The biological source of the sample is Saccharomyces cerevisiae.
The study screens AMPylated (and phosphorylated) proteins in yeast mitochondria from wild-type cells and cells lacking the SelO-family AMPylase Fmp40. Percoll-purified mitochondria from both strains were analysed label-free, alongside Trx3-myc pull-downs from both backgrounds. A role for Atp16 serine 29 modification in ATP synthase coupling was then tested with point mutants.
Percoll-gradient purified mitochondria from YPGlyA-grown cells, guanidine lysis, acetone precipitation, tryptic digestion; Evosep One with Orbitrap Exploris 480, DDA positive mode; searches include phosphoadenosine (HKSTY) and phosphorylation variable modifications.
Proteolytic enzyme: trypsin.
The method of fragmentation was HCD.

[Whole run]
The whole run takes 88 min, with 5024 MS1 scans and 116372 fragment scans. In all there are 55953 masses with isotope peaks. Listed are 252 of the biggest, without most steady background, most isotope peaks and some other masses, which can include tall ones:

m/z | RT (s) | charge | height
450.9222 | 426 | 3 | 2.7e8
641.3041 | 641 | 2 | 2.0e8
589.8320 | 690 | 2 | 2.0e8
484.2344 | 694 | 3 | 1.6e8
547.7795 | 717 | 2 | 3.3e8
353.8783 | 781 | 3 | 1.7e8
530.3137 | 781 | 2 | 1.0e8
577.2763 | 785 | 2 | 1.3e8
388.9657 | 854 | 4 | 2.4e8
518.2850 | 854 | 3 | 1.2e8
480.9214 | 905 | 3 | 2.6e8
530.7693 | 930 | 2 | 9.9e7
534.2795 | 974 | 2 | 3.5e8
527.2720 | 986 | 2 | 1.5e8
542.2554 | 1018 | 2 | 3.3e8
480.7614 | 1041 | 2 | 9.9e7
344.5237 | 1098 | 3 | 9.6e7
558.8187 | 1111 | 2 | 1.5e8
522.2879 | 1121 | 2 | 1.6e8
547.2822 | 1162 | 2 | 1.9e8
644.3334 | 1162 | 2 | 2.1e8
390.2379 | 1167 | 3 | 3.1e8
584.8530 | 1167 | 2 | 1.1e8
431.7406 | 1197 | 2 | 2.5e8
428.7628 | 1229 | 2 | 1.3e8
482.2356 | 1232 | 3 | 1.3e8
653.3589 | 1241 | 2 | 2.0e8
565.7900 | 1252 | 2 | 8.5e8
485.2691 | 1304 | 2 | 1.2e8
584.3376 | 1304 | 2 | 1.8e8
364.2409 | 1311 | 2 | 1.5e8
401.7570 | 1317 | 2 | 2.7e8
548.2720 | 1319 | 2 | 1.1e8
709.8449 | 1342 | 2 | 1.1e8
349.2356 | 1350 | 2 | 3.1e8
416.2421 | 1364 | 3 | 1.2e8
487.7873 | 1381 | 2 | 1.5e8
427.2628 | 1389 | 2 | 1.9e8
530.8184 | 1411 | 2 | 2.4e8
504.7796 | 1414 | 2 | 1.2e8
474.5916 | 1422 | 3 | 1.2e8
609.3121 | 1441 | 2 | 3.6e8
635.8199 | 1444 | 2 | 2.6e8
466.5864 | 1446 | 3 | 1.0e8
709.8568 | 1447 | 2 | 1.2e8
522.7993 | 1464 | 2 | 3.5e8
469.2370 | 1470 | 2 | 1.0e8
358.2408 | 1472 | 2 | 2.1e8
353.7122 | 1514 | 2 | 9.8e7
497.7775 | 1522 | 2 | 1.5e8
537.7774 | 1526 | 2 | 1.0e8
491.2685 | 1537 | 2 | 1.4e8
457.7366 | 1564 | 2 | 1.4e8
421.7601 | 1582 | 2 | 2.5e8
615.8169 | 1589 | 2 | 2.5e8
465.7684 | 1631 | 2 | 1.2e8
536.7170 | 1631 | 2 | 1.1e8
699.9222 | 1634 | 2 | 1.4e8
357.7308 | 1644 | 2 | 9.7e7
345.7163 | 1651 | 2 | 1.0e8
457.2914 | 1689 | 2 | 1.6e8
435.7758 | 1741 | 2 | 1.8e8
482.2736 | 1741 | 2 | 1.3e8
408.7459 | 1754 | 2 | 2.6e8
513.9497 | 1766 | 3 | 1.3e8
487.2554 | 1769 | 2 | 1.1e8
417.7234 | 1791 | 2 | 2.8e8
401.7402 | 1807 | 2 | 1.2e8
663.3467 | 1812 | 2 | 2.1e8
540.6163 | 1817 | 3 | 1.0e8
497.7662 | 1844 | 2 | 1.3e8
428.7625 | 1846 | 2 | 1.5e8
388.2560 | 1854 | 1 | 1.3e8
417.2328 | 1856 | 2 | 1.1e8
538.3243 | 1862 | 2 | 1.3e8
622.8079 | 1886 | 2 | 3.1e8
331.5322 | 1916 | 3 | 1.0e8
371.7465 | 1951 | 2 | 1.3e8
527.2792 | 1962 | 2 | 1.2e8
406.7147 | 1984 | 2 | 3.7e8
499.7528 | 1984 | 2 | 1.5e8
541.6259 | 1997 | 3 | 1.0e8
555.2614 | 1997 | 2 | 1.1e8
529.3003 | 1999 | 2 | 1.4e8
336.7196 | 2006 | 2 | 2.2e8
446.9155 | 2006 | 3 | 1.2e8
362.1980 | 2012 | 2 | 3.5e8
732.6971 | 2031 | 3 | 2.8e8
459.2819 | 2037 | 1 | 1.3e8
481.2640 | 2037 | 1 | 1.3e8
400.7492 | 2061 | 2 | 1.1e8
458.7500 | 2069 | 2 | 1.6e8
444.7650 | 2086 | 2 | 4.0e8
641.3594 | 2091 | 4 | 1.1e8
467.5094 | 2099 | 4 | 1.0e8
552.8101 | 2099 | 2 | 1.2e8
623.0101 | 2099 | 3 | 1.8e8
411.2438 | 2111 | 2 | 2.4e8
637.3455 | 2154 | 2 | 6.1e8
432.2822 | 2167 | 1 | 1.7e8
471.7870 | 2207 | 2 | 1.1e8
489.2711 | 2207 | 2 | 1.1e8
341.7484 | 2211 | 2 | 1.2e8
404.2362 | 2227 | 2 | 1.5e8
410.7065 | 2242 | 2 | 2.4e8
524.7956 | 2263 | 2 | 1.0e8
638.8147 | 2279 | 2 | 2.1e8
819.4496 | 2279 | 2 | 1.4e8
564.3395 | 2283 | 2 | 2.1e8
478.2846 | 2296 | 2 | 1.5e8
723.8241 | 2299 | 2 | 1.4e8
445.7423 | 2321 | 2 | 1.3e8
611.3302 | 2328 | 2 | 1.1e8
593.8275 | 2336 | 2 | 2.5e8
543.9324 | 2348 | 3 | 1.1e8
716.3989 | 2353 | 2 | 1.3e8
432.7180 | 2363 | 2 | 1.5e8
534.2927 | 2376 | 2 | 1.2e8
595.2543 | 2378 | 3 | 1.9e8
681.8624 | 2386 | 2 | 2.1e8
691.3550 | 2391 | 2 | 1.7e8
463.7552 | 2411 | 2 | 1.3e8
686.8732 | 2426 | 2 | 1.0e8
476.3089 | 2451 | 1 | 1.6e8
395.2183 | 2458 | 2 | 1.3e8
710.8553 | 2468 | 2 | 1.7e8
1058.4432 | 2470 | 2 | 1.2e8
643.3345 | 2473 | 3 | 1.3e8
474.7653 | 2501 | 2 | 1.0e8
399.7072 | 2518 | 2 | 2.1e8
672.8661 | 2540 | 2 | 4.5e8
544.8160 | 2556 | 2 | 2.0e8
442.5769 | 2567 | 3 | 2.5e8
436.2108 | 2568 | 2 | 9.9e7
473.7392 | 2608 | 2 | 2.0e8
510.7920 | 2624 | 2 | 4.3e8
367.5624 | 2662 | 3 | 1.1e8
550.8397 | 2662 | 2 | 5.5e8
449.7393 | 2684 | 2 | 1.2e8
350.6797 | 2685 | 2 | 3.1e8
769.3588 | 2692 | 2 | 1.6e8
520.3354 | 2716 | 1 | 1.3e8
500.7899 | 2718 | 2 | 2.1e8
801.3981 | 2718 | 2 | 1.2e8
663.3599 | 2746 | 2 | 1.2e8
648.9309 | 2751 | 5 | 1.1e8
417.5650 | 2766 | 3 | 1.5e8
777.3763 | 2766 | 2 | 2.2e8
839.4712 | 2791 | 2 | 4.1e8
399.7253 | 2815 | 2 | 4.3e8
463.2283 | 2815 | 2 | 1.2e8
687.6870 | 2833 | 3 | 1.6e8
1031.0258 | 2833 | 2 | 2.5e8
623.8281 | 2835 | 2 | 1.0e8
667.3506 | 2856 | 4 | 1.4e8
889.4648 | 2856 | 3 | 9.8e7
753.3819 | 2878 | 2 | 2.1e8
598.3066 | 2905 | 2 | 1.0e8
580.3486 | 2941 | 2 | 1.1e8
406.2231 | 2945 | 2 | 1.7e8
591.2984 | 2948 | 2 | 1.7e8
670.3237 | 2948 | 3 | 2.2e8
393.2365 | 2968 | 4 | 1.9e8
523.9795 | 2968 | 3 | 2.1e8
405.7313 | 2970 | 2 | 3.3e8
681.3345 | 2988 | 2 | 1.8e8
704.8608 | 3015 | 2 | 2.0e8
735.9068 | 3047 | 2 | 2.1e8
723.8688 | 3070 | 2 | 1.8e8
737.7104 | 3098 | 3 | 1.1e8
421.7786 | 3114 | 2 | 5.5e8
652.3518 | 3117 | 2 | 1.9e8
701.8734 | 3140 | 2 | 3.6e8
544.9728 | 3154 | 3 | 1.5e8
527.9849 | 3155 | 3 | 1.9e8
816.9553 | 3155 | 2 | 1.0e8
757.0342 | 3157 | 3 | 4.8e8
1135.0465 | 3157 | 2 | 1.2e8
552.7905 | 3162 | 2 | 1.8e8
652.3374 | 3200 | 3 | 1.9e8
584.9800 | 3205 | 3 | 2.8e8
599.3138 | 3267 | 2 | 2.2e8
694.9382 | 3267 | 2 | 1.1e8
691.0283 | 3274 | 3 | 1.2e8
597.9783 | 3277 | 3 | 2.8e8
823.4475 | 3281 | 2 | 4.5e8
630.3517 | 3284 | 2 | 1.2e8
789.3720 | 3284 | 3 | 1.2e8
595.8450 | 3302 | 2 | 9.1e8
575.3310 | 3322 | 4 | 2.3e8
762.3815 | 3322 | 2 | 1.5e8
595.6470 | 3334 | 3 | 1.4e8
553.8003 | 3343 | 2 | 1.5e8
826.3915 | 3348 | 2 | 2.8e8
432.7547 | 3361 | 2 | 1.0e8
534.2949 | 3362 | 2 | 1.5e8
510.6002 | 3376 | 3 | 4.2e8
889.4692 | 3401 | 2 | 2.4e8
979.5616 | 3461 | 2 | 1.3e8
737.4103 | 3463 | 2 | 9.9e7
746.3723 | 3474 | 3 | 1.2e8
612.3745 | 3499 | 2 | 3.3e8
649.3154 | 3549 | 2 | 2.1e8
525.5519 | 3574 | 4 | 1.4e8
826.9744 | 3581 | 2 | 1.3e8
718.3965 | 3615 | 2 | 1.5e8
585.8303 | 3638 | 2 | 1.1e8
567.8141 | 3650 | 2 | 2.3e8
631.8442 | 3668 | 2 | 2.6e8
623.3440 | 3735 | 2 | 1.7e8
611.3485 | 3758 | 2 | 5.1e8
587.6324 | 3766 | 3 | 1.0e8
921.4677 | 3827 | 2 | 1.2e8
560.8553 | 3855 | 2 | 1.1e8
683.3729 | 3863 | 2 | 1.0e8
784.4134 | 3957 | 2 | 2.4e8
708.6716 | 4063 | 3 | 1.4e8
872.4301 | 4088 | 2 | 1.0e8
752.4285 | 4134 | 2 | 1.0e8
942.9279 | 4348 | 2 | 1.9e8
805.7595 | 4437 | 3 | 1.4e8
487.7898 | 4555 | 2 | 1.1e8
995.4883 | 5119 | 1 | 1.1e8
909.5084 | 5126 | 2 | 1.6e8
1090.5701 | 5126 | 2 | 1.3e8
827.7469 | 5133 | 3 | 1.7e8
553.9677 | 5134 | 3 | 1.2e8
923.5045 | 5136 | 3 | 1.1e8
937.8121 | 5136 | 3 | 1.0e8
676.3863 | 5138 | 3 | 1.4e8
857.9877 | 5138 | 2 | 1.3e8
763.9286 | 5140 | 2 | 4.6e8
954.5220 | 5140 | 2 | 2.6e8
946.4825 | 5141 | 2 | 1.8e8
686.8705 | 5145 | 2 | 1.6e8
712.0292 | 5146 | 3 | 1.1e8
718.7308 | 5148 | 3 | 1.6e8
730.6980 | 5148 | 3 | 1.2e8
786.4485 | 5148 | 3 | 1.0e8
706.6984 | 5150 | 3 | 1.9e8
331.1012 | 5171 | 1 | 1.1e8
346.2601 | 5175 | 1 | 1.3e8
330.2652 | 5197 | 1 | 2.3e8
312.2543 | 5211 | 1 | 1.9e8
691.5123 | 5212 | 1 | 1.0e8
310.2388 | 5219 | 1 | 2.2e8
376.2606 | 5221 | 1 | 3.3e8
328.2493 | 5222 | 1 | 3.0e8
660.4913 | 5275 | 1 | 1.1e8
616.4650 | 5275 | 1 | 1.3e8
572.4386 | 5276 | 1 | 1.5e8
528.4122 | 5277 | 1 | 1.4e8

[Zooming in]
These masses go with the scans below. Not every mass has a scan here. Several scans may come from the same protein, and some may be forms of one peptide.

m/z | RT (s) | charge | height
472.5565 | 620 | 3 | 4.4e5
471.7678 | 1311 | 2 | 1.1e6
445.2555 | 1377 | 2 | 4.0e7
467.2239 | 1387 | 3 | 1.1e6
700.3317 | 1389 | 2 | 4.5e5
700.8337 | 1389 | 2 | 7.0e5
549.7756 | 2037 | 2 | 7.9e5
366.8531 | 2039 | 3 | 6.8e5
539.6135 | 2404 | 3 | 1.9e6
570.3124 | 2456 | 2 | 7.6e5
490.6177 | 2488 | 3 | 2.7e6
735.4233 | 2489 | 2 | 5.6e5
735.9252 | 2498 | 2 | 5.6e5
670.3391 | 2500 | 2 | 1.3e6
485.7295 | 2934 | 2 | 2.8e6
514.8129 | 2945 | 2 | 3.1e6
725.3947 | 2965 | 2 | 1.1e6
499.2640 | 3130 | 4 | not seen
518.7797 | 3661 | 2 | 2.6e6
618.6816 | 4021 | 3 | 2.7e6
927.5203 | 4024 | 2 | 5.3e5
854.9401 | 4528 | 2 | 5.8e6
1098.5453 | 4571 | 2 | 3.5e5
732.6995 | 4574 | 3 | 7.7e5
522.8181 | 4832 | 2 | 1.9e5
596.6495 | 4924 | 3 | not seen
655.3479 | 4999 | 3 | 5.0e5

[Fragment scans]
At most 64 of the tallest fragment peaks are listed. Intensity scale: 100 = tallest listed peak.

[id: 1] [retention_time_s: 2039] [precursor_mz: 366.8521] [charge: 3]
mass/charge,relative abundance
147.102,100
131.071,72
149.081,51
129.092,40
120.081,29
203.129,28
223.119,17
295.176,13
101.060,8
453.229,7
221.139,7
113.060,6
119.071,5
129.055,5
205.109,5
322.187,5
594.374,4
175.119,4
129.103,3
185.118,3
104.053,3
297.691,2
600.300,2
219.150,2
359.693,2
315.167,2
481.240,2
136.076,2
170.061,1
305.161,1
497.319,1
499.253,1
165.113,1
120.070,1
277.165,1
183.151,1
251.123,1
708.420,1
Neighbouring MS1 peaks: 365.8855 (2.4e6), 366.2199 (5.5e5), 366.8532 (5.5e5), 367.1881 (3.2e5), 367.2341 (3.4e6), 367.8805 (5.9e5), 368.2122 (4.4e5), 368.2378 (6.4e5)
Assigned peaks:
175.12	y1 +R
322.19	y2 +F
453.23	y3 +M
600.30	y4 +F
315.17	b3 +KEG
499.25	b5 +PS
305.16	y2-NH3
149.08	b3-H2O++
481.24	b5-H2O
104.05	M immonium
120.08	F immonium
Possible peptides:
  KEGPSFMFR, probability 0.99
Protein: Mitochondrial dicarboxylate transporter (DIC1, Q06143)

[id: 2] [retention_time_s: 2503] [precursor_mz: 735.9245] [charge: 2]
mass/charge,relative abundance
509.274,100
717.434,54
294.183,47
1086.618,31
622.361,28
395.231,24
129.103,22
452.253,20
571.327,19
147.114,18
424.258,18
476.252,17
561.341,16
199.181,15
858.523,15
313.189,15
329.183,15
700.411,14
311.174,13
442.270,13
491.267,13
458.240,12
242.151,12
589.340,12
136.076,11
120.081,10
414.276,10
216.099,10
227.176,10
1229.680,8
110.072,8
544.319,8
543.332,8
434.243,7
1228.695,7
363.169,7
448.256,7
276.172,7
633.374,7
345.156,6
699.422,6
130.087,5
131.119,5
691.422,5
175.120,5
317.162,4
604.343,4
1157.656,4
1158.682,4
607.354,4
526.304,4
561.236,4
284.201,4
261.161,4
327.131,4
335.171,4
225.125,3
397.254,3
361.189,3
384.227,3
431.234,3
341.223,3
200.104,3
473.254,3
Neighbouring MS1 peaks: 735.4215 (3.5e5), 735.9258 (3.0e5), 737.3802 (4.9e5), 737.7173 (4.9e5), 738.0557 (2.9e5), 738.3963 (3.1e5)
Assigned peaks:
175.12	y1 +R
633.37	y5
858.52	y7 +PK
1086.62	y9 +PM
1157.66	y10 +A
1228.70	y11 +A
242.15	b2 +LQ
313.19	b3 +A
384.23	b4 +A
225.13	b2-NH3
424.26	int. PKPT
120.08	F immonium
Possible peptides:
  LQAAPMPKPTLFR isolated at M+1, probability 0.99
Protein: Mitochondrial dicarboxylate transporter (DIC1, Q06143)

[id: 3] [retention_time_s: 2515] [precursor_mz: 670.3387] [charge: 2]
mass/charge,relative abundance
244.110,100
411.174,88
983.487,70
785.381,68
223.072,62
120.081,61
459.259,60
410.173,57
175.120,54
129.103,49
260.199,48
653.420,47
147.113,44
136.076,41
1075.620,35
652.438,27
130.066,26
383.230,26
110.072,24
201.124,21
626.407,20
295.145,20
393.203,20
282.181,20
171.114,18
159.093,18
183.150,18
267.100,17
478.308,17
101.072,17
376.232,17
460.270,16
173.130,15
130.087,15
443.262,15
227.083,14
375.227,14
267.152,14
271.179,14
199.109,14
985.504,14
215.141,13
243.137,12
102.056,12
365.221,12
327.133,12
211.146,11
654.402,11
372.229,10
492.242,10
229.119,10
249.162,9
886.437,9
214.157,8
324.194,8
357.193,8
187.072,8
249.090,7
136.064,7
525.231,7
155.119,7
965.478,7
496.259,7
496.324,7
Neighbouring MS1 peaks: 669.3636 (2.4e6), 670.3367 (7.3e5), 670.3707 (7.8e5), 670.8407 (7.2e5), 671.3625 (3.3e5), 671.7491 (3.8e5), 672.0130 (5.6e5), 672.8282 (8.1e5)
Assigned peaks:
147.11	y1 +K
459.26	y4 +PSQ
785.38	y7 +PND
886.44	y8 +T
983.49	y9 +P
492.24	y9++
244.11	b2 +WG
357.19	b3 +I
129.10	y1-H2O
130.09	y1-NH3
965.48	y9-H2O
327.13	int. PND
525.23	int. PTPND
101.07	Q immonium
159.09	W immonium
Possible peptides:
  WGIPTPNDPSQK, probability 0.99
Protein: Methionine--tRNA ligase, mitochondrial (MSM1, P22438)

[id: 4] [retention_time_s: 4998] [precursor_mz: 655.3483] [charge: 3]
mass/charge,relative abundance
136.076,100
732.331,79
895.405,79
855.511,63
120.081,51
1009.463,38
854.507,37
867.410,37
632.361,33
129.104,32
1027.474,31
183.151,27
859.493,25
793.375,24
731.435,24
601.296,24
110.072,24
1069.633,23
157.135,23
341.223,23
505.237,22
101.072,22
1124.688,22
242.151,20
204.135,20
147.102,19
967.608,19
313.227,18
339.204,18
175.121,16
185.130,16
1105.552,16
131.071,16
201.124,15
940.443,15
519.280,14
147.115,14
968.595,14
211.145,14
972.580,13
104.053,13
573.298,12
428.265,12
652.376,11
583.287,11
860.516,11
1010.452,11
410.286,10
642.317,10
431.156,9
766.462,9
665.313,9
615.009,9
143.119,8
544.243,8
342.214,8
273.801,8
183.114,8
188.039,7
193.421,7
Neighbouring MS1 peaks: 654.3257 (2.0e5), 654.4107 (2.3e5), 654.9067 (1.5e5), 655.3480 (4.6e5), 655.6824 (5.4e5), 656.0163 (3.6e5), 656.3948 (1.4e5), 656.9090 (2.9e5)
Assigned peaks:
147.12	y1 +K
204.14	y2 +G
519.28	y5 +ESV
632.36	y6 +I
731.44	y7 +V
859.49	y8 +Q
972.58	y9 +L
1069.63	y10 +P
601.30	b5
732.33	b6 +M
895.41	b7 +Y
1105.55	b9 +PL
129.10	y1-H2O
583.29	b5-H2O
573.30	a5
867.41	a7
339.20	int. PLQ
341.22	int. LQV
101.07	Q immonium
104.05	M immonium
136.08	Y immonium
Possible peptides:
  DRESIMYPLQVIESVGK, probability 0.99
Protein: Small ribosomal subunit protein uS9m (MRPS9, P38120)

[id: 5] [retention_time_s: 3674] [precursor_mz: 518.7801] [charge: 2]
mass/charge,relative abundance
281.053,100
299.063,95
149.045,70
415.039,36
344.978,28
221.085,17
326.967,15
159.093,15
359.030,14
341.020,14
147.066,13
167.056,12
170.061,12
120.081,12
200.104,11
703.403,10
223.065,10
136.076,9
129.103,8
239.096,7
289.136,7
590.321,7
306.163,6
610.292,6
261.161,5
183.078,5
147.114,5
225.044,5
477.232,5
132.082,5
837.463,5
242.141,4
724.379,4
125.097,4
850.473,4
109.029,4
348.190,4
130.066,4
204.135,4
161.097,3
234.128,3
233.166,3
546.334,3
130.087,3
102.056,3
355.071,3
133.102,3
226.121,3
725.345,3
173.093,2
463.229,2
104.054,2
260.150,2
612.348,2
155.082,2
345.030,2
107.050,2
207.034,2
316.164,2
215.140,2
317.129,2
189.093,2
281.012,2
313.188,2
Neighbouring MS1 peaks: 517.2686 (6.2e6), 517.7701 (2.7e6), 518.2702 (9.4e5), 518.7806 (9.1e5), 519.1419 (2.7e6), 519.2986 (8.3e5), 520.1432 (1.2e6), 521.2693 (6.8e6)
Assigned peaks:
147.11	y1 +K
348.19	y3 +NS
477.23	y4 +E
590.32	y5 +L
703.40	y6 +L
850.47	y7 +F
129.10	y1-H2O
130.09	y1-NH3
306.16	a2
102.06	E immonium
120.08	F immonium
159.09	W immonium
Possible peptides:
  WFLLENSK, probability 0.90
Protein: Methionine--tRNA ligase, mitochondrial (MSM1, P22438)

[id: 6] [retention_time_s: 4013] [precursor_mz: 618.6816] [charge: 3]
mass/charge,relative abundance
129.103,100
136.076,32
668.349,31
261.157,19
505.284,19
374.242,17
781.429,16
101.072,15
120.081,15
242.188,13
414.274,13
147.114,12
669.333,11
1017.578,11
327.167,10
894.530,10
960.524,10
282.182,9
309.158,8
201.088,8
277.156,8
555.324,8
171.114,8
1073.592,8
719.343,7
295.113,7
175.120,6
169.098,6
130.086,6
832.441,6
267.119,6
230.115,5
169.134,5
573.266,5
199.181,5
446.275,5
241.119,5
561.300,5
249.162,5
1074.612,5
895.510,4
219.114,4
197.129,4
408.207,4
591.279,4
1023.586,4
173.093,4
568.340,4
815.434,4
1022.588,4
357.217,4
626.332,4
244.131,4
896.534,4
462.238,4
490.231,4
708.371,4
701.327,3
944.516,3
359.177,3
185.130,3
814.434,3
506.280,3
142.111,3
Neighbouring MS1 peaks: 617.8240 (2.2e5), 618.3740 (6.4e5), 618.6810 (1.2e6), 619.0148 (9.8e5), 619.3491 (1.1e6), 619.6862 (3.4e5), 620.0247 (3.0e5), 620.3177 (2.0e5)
Assigned peaks:
147.11	y1 +K
261.16	y2 +N
374.24	y3 +L
505.28	y4 +M
668.35	y5 +Y
781.43	y6 +L
894.53	y7 +L
1022.59	y8 +Q
242.19	b2 +LK
568.34	b5 +PTQ
960.52	b8 +YTQ
1073.59	b9 +L
129.10	y1-H2O
130.09	y1-NH3
244.13	y2-NH3
357.22	y3-NH3
815.43	b7-NH3
309.16	int. PTQ-H2O
327.17	int. PTQ
359.18	int. MLN
490.23	int. PTQY
591.28	int. PTQYT
719.34	int. PTQYTQ
101.07	Q immonium
136.08	Y immonium
1023.59	y8 isotope
Possible peptides:
  LKPTQYTQLLYMLNK, probability 0.99
Protein: Small ribosomal subunit protein uS9m (MRPS9, P38120)

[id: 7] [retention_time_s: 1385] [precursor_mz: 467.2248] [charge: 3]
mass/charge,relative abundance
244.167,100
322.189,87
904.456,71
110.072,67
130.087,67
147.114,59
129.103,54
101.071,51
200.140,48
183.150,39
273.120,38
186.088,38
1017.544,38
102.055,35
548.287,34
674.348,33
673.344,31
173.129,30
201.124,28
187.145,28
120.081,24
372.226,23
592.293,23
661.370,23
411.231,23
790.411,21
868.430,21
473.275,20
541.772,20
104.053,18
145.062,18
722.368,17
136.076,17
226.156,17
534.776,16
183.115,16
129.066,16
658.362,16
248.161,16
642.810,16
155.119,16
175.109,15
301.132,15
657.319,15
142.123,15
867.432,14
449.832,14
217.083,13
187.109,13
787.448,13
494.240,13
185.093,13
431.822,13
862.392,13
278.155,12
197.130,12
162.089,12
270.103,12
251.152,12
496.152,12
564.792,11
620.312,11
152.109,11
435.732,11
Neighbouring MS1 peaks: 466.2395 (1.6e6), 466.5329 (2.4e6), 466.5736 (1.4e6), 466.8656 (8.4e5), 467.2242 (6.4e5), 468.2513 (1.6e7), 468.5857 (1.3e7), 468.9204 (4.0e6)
Assigned peaks:
147.11	y1 +K
278.16	y2 +M
620.31	y5 +ENV
435.73	y7++ +HI
541.77	y9++ +PD
129.10	y1-H2O
130.09	y1-NH3
185.09	b2-H2O
175.11	a2
102.06	E immonium
104.05	M immonium
110.07	H immonium
Possible peptides:
  TTDPDHIENVMK, probability 0.90
Protein: Methionine--tRNA ligase, mitochondrial (MSM1, P22438)

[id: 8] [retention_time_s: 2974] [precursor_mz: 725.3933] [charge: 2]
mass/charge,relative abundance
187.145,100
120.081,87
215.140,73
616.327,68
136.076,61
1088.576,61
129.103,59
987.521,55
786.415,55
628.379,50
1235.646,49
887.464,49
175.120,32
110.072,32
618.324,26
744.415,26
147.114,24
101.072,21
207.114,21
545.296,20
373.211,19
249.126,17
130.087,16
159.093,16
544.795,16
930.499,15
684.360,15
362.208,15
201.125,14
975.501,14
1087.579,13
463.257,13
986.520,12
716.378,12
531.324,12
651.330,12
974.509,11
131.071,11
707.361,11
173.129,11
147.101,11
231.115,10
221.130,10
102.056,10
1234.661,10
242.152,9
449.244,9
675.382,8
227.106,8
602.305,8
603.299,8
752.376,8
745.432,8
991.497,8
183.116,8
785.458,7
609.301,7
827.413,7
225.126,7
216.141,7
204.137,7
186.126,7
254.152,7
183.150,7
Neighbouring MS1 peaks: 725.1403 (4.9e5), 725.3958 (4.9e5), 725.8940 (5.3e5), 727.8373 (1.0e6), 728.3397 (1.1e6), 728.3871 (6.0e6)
Assigned peaks:
175.12	y1 +R
616.33	y5
744.42	y6 +K
930.50	y7 +W
987.52	y8 +G
1088.58	y9 +T
544.80	y9++
1235.65	y10 +F
618.32	y10++
215.14	b2 +TL
362.21	b3 +F
463.26	b4 +T
187.15	a2
716.38	prec-H2O++
221.13	int. FT-CO
231.12	int. MV
249.13	int. FT
120.08	F immonium
159.09	W immonium
545.30	y9++ isotope
Possible peptides:
  TLFTGWKPNMVR, probability 0.99
Protein: Mitochondrial dicarboxylate transporter (DIC1, Q06143)

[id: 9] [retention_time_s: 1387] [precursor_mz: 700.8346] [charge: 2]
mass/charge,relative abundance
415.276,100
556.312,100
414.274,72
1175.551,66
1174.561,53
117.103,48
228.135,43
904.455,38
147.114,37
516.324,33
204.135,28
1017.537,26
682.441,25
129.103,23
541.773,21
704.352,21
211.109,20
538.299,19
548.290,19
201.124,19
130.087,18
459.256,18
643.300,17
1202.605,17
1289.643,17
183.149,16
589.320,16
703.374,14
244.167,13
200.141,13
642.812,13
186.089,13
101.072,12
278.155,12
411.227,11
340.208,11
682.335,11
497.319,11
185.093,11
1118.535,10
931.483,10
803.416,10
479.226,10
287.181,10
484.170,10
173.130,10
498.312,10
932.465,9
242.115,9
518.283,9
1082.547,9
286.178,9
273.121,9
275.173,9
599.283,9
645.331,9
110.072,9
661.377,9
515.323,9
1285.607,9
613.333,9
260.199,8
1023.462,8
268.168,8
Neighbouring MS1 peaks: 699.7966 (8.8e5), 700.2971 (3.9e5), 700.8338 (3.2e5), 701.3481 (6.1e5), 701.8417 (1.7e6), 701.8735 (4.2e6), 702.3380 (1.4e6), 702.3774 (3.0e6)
Assigned peaks:
147.11	y1 +K
278.16	y2 +M
1082.55	y9
541.77	y9++
599.28	y10++ +D
129.10	y1-H2O
130.09	y1-NH3
185.09	b2-H2O
110.07	H immonium
Possible peptides:
  TTDPDHIENVMK isolated at M+1, probability 0.60
Protein: Methionine--tRNA ligase, mitochondrial (MSM1, P22438), if the peptide is right

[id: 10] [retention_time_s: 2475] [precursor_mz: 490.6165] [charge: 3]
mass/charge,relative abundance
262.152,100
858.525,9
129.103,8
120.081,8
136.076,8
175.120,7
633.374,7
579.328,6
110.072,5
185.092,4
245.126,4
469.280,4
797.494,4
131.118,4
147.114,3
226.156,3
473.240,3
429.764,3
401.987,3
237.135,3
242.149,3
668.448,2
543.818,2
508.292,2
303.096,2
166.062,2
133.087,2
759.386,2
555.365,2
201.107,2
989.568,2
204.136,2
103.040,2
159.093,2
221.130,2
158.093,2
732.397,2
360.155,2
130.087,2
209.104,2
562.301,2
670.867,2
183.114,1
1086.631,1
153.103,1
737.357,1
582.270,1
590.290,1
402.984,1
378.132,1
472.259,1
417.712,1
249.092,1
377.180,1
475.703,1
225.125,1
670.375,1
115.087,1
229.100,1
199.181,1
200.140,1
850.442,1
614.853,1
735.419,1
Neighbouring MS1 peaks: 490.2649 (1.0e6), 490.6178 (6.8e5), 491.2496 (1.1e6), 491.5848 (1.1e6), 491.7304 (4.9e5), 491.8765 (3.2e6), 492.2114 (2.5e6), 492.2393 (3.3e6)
Assigned peaks:
175.12	y1 +R
633.37	y5
858.53	y7 +PK
429.76	y7++
989.57	y8 +M
1086.63	y9 +P
543.82	y9++
579.33	y10++ +A
614.85	y11++ +A
242.15	b2 +LQ
158.09	y1-NH3
670.38	y12-NH3++
225.13	b2-NH3
735.42	prec++
120.08	F immonium
Possible peptides:
  LQAAPMPKPTLFR, probability 0.99
Protein: Mitochondrial dicarboxylate transporter (DIC1, Q06143)

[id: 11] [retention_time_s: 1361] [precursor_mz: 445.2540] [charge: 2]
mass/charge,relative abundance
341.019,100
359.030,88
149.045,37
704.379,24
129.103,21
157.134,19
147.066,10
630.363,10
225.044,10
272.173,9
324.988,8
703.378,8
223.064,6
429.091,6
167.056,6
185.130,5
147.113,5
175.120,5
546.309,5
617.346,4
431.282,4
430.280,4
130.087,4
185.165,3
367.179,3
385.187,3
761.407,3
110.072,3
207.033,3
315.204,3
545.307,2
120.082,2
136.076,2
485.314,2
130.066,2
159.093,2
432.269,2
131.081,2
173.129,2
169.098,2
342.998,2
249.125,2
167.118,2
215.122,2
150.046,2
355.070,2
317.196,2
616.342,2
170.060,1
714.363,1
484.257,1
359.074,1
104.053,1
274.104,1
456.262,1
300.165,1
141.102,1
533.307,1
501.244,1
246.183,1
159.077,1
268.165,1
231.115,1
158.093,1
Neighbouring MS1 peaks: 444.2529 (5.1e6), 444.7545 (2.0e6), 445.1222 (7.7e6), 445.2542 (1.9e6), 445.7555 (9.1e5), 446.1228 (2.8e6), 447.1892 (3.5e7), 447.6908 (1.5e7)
Assigned peaks:
147.11	y1 +K
246.18	y2 +V
533.31	y4 +TW
630.36	y5 +P
761.41	y6 +M
129.10	y1-H2O
130.09	y1-NH3
104.05	M immonium
159.09	W immonium
Possible peptides:
  KMPTWVK, probability 0.90
Protein: Small ribosomal subunit protein uS9m (MRPS9, P38120)

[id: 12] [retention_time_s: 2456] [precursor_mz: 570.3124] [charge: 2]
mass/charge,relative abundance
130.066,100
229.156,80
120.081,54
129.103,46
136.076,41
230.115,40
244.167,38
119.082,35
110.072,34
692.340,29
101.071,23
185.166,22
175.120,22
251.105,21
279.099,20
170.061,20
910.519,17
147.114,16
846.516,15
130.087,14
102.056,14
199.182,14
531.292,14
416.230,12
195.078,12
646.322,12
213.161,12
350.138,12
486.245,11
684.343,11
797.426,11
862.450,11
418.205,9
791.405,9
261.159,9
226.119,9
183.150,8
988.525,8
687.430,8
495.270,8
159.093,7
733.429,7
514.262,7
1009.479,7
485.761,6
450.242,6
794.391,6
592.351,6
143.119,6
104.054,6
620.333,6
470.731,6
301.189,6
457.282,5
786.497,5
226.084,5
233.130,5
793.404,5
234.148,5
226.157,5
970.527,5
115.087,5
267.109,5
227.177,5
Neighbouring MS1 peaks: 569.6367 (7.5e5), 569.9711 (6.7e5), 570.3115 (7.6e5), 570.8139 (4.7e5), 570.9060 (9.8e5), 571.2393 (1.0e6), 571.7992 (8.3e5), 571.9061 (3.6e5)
Assigned peaks:
147.11	y1 +K
261.16	y2 +N
684.34	y5 +YM(ox)L
797.43	y6 +L
910.52	y7 +L
230.12	b2 +TQ
129.10	y1-H2O
130.09	y1-NH3
457.28	y4-CH4SO
733.43	y6-CH4SO
846.52	y7-CH4SO
862.45	b7-NH3
101.07	Q immonium
104.05	M immonium
136.08	Y immonium
Possible peptides:
  TQLLYM(ox)LNK, probability 0.99
Protein: Small ribosomal subunit protein uS9m (MRPS9, P38120)

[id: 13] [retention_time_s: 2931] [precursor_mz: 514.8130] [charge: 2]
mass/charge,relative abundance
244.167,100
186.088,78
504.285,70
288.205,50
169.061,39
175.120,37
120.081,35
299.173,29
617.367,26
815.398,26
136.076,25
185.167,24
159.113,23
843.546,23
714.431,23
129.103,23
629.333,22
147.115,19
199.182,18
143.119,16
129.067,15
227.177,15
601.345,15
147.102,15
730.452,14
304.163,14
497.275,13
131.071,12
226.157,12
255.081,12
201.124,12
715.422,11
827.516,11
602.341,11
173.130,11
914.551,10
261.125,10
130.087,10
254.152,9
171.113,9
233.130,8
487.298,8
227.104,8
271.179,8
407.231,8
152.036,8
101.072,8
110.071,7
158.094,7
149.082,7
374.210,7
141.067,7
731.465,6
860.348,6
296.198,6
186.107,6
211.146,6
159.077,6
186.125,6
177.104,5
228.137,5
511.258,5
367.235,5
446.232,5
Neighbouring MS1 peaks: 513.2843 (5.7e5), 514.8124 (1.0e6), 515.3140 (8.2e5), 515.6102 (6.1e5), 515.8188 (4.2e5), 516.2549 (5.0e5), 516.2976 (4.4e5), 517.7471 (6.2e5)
Assigned peaks:
147.12	y1 +K
244.17	y2 +P
407.23	y3 +Y
504.29	y4 +P
617.37	y5 +I
730.45	y6 +L
843.55	y7 +L
186.09	b2 +GQ
299.17	b3 +L
129.10	y1-H2O
130.09	y1-NH3
226.16	y2-H2O
169.06	b2-NH3
158.09	a2
271.18	a3
199.18	int. LL-CO
211.15	int. IP
227.18	int. LL
233.13	int. PY-CO
261.13	int. PY
374.21	int. IPY
101.07	Q immonium
136.08	Y immonium
Possible peptides:
  GQLLIPYPK, probability 0.99
Protein: Methionine--tRNA ligase, mitochondrial (MSM1, P22438)

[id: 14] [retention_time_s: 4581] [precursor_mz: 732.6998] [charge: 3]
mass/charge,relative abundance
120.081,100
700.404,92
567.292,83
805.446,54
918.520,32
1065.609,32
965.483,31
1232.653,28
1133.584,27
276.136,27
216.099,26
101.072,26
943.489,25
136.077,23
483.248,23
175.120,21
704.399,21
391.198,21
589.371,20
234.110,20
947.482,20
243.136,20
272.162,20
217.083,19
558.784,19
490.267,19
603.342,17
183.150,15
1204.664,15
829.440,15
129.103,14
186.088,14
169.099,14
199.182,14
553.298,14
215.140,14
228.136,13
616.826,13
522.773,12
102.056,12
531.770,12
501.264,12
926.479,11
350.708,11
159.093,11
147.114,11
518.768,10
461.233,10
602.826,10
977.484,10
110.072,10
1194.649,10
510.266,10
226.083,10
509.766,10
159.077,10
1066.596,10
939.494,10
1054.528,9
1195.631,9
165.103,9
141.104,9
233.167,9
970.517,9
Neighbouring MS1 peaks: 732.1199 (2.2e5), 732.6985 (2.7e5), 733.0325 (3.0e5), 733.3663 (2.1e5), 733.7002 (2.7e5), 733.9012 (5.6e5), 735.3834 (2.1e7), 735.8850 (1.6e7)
Assigned peaks:
175.12	y1 +R
391.20	y3 +SE
490.27	y4 +V
603.34	y5 +I
700.40	y6 +P
350.71	y6++
829.44	y7 +E
943.49	y8 +N
186.09	b2 +AN
926.48	y8-NH3
1054.53	y9-NH3
101.07	Q immonium
102.06	E immonium
120.08	F immonium
Possible peptides:
  ANFQFQEIFQNEPIVSER, probability 0.90
Protein: Methionine--tRNA ligase, mitochondrial (MSM1, P22438)

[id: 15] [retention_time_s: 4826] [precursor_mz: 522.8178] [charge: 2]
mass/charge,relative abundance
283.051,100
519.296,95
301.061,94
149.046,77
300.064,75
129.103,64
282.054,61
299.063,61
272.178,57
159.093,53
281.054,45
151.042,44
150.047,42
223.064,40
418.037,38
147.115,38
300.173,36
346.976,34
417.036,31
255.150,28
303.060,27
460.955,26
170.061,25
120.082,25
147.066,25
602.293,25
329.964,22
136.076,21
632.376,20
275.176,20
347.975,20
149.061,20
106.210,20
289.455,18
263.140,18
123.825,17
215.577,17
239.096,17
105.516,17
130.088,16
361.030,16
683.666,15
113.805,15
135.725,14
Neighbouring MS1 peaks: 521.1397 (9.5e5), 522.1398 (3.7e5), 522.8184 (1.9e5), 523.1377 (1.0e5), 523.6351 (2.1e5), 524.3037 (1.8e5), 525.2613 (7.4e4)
Assigned peaks:
147.12	y1 +K
275.18	y2 +Q
519.30	y4 +PF
632.38	y5 +L
300.17	b2 +WL
129.10	y1-H2O
130.09	y1-NH3
272.18	a2
120.08	F immonium
159.09	W immonium
Possible peptides:
  WLLLPFQK, probability 0.98
Protein: MIOREX complex component 11 (MRX11, Q03079)

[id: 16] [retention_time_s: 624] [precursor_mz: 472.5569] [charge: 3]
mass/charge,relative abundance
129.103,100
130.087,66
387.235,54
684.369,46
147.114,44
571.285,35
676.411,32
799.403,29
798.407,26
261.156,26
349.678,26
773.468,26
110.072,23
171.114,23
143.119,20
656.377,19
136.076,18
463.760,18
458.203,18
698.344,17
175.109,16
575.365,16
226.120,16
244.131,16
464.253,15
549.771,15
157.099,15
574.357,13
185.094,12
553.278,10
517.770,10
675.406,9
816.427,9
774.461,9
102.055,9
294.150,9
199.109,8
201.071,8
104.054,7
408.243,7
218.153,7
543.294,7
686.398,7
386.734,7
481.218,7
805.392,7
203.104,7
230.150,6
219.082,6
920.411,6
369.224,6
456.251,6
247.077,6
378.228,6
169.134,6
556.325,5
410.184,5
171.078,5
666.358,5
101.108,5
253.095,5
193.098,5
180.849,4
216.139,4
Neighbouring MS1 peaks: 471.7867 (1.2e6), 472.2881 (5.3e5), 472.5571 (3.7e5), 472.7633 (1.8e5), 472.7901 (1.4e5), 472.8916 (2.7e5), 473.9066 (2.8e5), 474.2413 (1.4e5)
Against scan 7, this peptide measures about 16.00 Da heavier. The peaks in common include scan 7's y1. Shifted by that mass, divided by the ion's charge: that scan's y2 to 294.15, y9++ to 549.77.
Assigned peaks:
147.11	y1 +K
294.15	y2 +M(ox)
549.77	y9++
203.10	b2 +TT
129.10	y1-H2O
130.09	y1-NH3
230.15	y2-CH4SO
517.77	y9-CH4SO++
185.09	b2-H2O
175.11	a2
101.11	K immonium
102.06	E immonium
104.05	M immonium
110.07	H immonium
Possible peptides:
  TTDPDHIENVM(ox)K, probability 0.90
Protein: Methionine--tRNA ligase, mitochondrial (MSM1, P22438)

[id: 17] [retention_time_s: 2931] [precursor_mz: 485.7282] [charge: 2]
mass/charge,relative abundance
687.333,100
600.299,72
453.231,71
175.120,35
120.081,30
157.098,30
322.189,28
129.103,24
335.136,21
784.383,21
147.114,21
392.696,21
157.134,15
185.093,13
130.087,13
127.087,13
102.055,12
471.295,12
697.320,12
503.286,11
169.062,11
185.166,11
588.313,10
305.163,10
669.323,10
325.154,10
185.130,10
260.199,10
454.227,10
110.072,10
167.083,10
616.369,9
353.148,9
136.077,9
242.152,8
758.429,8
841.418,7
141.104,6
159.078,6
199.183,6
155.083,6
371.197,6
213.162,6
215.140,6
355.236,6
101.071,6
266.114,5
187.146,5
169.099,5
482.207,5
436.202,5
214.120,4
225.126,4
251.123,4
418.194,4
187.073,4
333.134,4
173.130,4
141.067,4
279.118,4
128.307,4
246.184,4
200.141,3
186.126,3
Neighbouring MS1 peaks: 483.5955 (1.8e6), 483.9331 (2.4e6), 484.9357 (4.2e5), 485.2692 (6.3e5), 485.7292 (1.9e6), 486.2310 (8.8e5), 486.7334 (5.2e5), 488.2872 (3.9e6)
Against scan 1, this peptide measures about 128.09 Da lighter. The peaks in common include that scan's y1, y2, y3 and y4. Moved by the same mass: scan 1's b3 to 187.07 (b2 here).
Assigned peaks:
175.12	y1 +R
322.19	y2 +F
453.23	y3 +M
600.30	y4 +F
687.33	y5 +S
784.38	y6 +P
392.70	y6++
187.07	b2 +EG
305.16	y2-NH3
436.20	y3-NH3
669.32	y5-H2O
169.06	b2-H2O
266.11	b3-H2O
353.15	b4-H2O
102.06	a1
159.08	a2
127.09	int. GP-CO
155.08	int. GP
157.10	int. PS-CO
167.08	int. PS-H2O
185.09	int. PS
251.12	int. FM-CO
279.12	int. FM
120.08	F immonium
Possible peptides:
  EGPSFMFR, probability 0.99
Protein: Mitochondrial dicarboxylate transporter (DIC1, Q06143)

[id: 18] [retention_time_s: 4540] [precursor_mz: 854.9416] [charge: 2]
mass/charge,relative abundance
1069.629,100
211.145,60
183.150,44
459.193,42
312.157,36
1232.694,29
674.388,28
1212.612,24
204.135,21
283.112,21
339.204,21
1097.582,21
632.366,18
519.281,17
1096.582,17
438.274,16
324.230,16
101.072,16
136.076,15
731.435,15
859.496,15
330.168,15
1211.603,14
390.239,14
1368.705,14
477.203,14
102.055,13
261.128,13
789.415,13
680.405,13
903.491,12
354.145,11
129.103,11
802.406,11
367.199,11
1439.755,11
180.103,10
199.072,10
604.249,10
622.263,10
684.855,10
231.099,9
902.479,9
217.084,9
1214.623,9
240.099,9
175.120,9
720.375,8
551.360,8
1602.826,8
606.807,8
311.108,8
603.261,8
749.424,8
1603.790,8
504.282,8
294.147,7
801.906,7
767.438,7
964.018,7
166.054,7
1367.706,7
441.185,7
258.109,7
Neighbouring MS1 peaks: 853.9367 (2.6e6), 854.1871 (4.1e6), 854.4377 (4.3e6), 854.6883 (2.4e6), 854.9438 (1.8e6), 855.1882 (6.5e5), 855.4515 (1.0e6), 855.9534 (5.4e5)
Compared with scan 4, the neutral mass is about 255.15 Da lighter. Recurring here: that scan's y2, y5, y6, y7, y8 and y10.
Assigned peaks:
204.14	y2 +GK
390.24	y4 +SV
519.28	y5 +E
632.37	y6 +I
731.44	y7 +V
859.50	y8 +Q
1069.63	y10 +PL
1232.69	y11 +Y
217.08	b2 +ES
330.17	b3 +I
477.20	b4 +M(ox)
129.10	y1-H2O
199.07	b2-H2O
312.16	b3-H2O
459.19	b4-H2O
622.26	b5-H2O
102.06	a1
339.20	int. PLQ
438.27	int. PLQV
551.36	int. PLQVI
680.41	int. PLQVIE
101.07	Q immonium
136.08	Y immonium
Possible peptides:
  ESIM(ox)YPLQVIESVGK, probability 0.90
Protein: Small ribosomal subunit protein uS9m (MRPS9, P38120)

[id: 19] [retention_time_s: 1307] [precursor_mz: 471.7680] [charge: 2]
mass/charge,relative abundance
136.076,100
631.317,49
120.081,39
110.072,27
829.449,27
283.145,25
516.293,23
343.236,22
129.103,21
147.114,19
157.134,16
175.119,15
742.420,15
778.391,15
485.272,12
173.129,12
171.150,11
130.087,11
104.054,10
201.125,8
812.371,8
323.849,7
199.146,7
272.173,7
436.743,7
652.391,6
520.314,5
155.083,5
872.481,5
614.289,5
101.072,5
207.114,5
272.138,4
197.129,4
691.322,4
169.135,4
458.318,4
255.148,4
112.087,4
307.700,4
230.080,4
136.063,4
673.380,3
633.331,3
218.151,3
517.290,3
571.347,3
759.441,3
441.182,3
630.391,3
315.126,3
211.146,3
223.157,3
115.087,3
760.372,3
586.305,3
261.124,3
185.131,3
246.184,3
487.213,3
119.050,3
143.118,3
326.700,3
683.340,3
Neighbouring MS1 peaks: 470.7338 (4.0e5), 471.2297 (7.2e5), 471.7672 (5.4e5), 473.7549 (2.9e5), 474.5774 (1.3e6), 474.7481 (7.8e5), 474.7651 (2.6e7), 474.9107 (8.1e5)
Assigned peaks:
147.11	y1 +K
246.18	y2 +V
343.24	y3 +P
571.35	y5 +LD
742.42	y7 +GN
829.45	y8 +S
201.13	b2 +IS
485.27	b5 +GNL
129.10	y1-H2O
130.09	y1-NH3
173.13	a2
Possible peptides:
  ISGNLDPVK, probability 0.99
Protein: MIOREX complex component 11 (MRX11, Q03079)

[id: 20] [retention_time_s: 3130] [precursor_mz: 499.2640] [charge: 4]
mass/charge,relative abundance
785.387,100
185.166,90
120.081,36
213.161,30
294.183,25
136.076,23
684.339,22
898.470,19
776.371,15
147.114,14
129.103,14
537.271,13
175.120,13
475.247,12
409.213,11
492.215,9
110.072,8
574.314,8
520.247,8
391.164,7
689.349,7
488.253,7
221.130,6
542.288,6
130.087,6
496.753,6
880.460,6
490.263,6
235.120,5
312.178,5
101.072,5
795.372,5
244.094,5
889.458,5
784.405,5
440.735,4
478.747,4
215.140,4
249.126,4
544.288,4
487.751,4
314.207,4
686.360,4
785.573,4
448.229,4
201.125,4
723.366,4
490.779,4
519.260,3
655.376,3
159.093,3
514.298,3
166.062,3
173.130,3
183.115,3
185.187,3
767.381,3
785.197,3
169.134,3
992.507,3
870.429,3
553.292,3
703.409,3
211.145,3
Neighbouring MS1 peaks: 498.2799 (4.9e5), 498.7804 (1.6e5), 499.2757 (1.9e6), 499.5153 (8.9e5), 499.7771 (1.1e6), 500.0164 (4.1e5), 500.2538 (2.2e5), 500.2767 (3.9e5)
Assigned peaks:
175.12	y1 +R
312.18	y2 +H
475.25	y3 +Y
574.31	y4 +V
689.35	y5 +D
776.37	y6 +S
889.46	y7 +L
880.46	y15++
440.74	y15++++
235.12	b2 +PH
542.29	b5 +LGH
655.38	b6 +L
992.51	b9 +YSS
496.75	b9++
553.29	b10++ +L
487.75	b9-H2O++
544.29	b10-H2O++
314.21	int. SLL
110.07	H immonium
136.08	Y immonium
Possible peptides:
  PHLGHLYSSLLSDVYHR, probability 0.99
Protein: Methionine--tRNA ligase, mitochondrial (MSM1, P22438)

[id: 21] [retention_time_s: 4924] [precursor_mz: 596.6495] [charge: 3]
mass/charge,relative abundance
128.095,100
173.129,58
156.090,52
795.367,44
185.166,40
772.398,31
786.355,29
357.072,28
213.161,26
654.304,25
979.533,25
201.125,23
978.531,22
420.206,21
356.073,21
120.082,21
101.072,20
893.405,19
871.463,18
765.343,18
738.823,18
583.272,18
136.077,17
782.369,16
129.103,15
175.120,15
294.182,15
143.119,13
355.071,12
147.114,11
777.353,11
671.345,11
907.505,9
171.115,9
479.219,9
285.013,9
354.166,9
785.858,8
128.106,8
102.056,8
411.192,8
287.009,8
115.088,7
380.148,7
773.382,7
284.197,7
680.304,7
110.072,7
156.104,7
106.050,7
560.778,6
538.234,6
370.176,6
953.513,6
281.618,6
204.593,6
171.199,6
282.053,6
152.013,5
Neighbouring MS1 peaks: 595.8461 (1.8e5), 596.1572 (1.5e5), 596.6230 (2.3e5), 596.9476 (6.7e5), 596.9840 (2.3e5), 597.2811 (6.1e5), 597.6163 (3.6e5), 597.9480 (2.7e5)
Assigned peaks:
147.11	y1 +K
294.18	y2 +F
671.35	y5 +YDV
772.40	y6 +T
871.46	y7 +V
171.12	b2 +GI
284.20	b3 +L
129.10	y1-H2O
953.51	y8-NH3
143.12	a2
101.07	Q immonium
120.08	F immonium
136.08	Y immonium
Possible peptides:
  GILM(ox)TASQVVTYDVFK, probability 0.90
Protein: Mitochondrial dicarboxylate transporter (DIC1, Q06143)

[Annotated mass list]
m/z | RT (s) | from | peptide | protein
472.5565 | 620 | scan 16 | TTDPDHIENVM(ox)K | MSM1
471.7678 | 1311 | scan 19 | ISGNLDPVK | MRX11
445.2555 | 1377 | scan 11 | KMPTWVK | MRPS9
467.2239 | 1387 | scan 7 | TTDPDHIENVMK | MSM1
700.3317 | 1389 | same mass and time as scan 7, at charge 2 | TTDPDHIENVMK | MSM1
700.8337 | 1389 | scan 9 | TTDPDHIENVMK isolated at M+1 (uncertain) | MSM1, if the peptide is right
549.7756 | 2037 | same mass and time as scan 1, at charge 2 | KEGPSFMFR | DIC1
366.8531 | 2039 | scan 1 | KEGPSFMFR | DIC1
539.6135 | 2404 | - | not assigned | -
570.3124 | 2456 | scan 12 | TQLLYM(ox)LNK | MRPS9
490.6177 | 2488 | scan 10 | LQAAPMPKPTLFR | DIC1
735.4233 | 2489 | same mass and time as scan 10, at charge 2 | LQAAPMPKPTLFR | DIC1
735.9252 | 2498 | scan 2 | LQAAPMPKPTLFR isolated at M+1 | DIC1
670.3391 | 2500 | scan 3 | WGIPTPNDPSQK | MSM1
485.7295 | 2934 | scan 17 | EGPSFMFR | DIC1
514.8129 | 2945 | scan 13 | GQLLIPYPK | MSM1
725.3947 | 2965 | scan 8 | TLFTGWKPNMVR | DIC1
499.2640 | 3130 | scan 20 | PHLGHLYSSLLSDVYHR | MSM1
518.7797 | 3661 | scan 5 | WFLLENSK | MSM1
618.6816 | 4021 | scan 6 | LKPTQYTQLLYMLNK | MRPS9
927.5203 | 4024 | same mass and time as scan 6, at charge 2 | LKPTQYTQLLYMLNK | MRPS9
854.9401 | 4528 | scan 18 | ESIM(ox)YPLQVIESVGK | MRPS9
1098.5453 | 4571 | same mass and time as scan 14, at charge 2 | ANFQFQEIFQNEPIVSER | MSM1
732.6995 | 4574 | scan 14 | ANFQFQEIFQNEPIVSER | MSM1
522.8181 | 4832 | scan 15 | WLLLPFQK | MRX11
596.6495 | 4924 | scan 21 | GILM(ox)TASQVVTYDVFK | DIC1
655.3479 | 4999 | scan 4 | DRESIMYPLQVIESVGK | MRPS9

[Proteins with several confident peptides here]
- Scans 1, 2, 8, 10, 17 and 21: 5 peptides of Mitochondrial dicarboxylate transporter (DIC1, Q06143). These scans cover residues 41-53, 166-193 and 255-263 of its 298 residues.
- Scans 3, 5, 7, 13, 14, 16 and 20: 6 peptides of Methionine--tRNA ligase, mitochondrial (MSM1, P22438). These scans cover residues 28-44, 106-117, 232-243, 284-292, 366-373 and 421-438 of its 575 residues. Scan 9 may belong here too.
- Scans 4, 6, 11, 12 and 18: 5 peptides of Small ribosomal subunit protein uS9m (MRPS9, P38120). These scans cover residues 98-112, 192-208 and 271-277 of its 278 residues.
- Scans 15 and 19: 2 peptides of MIOREX complex component 11 (MRX11, Q03079). These scans cover residues 47-55 and 193-200 of its 207 residues.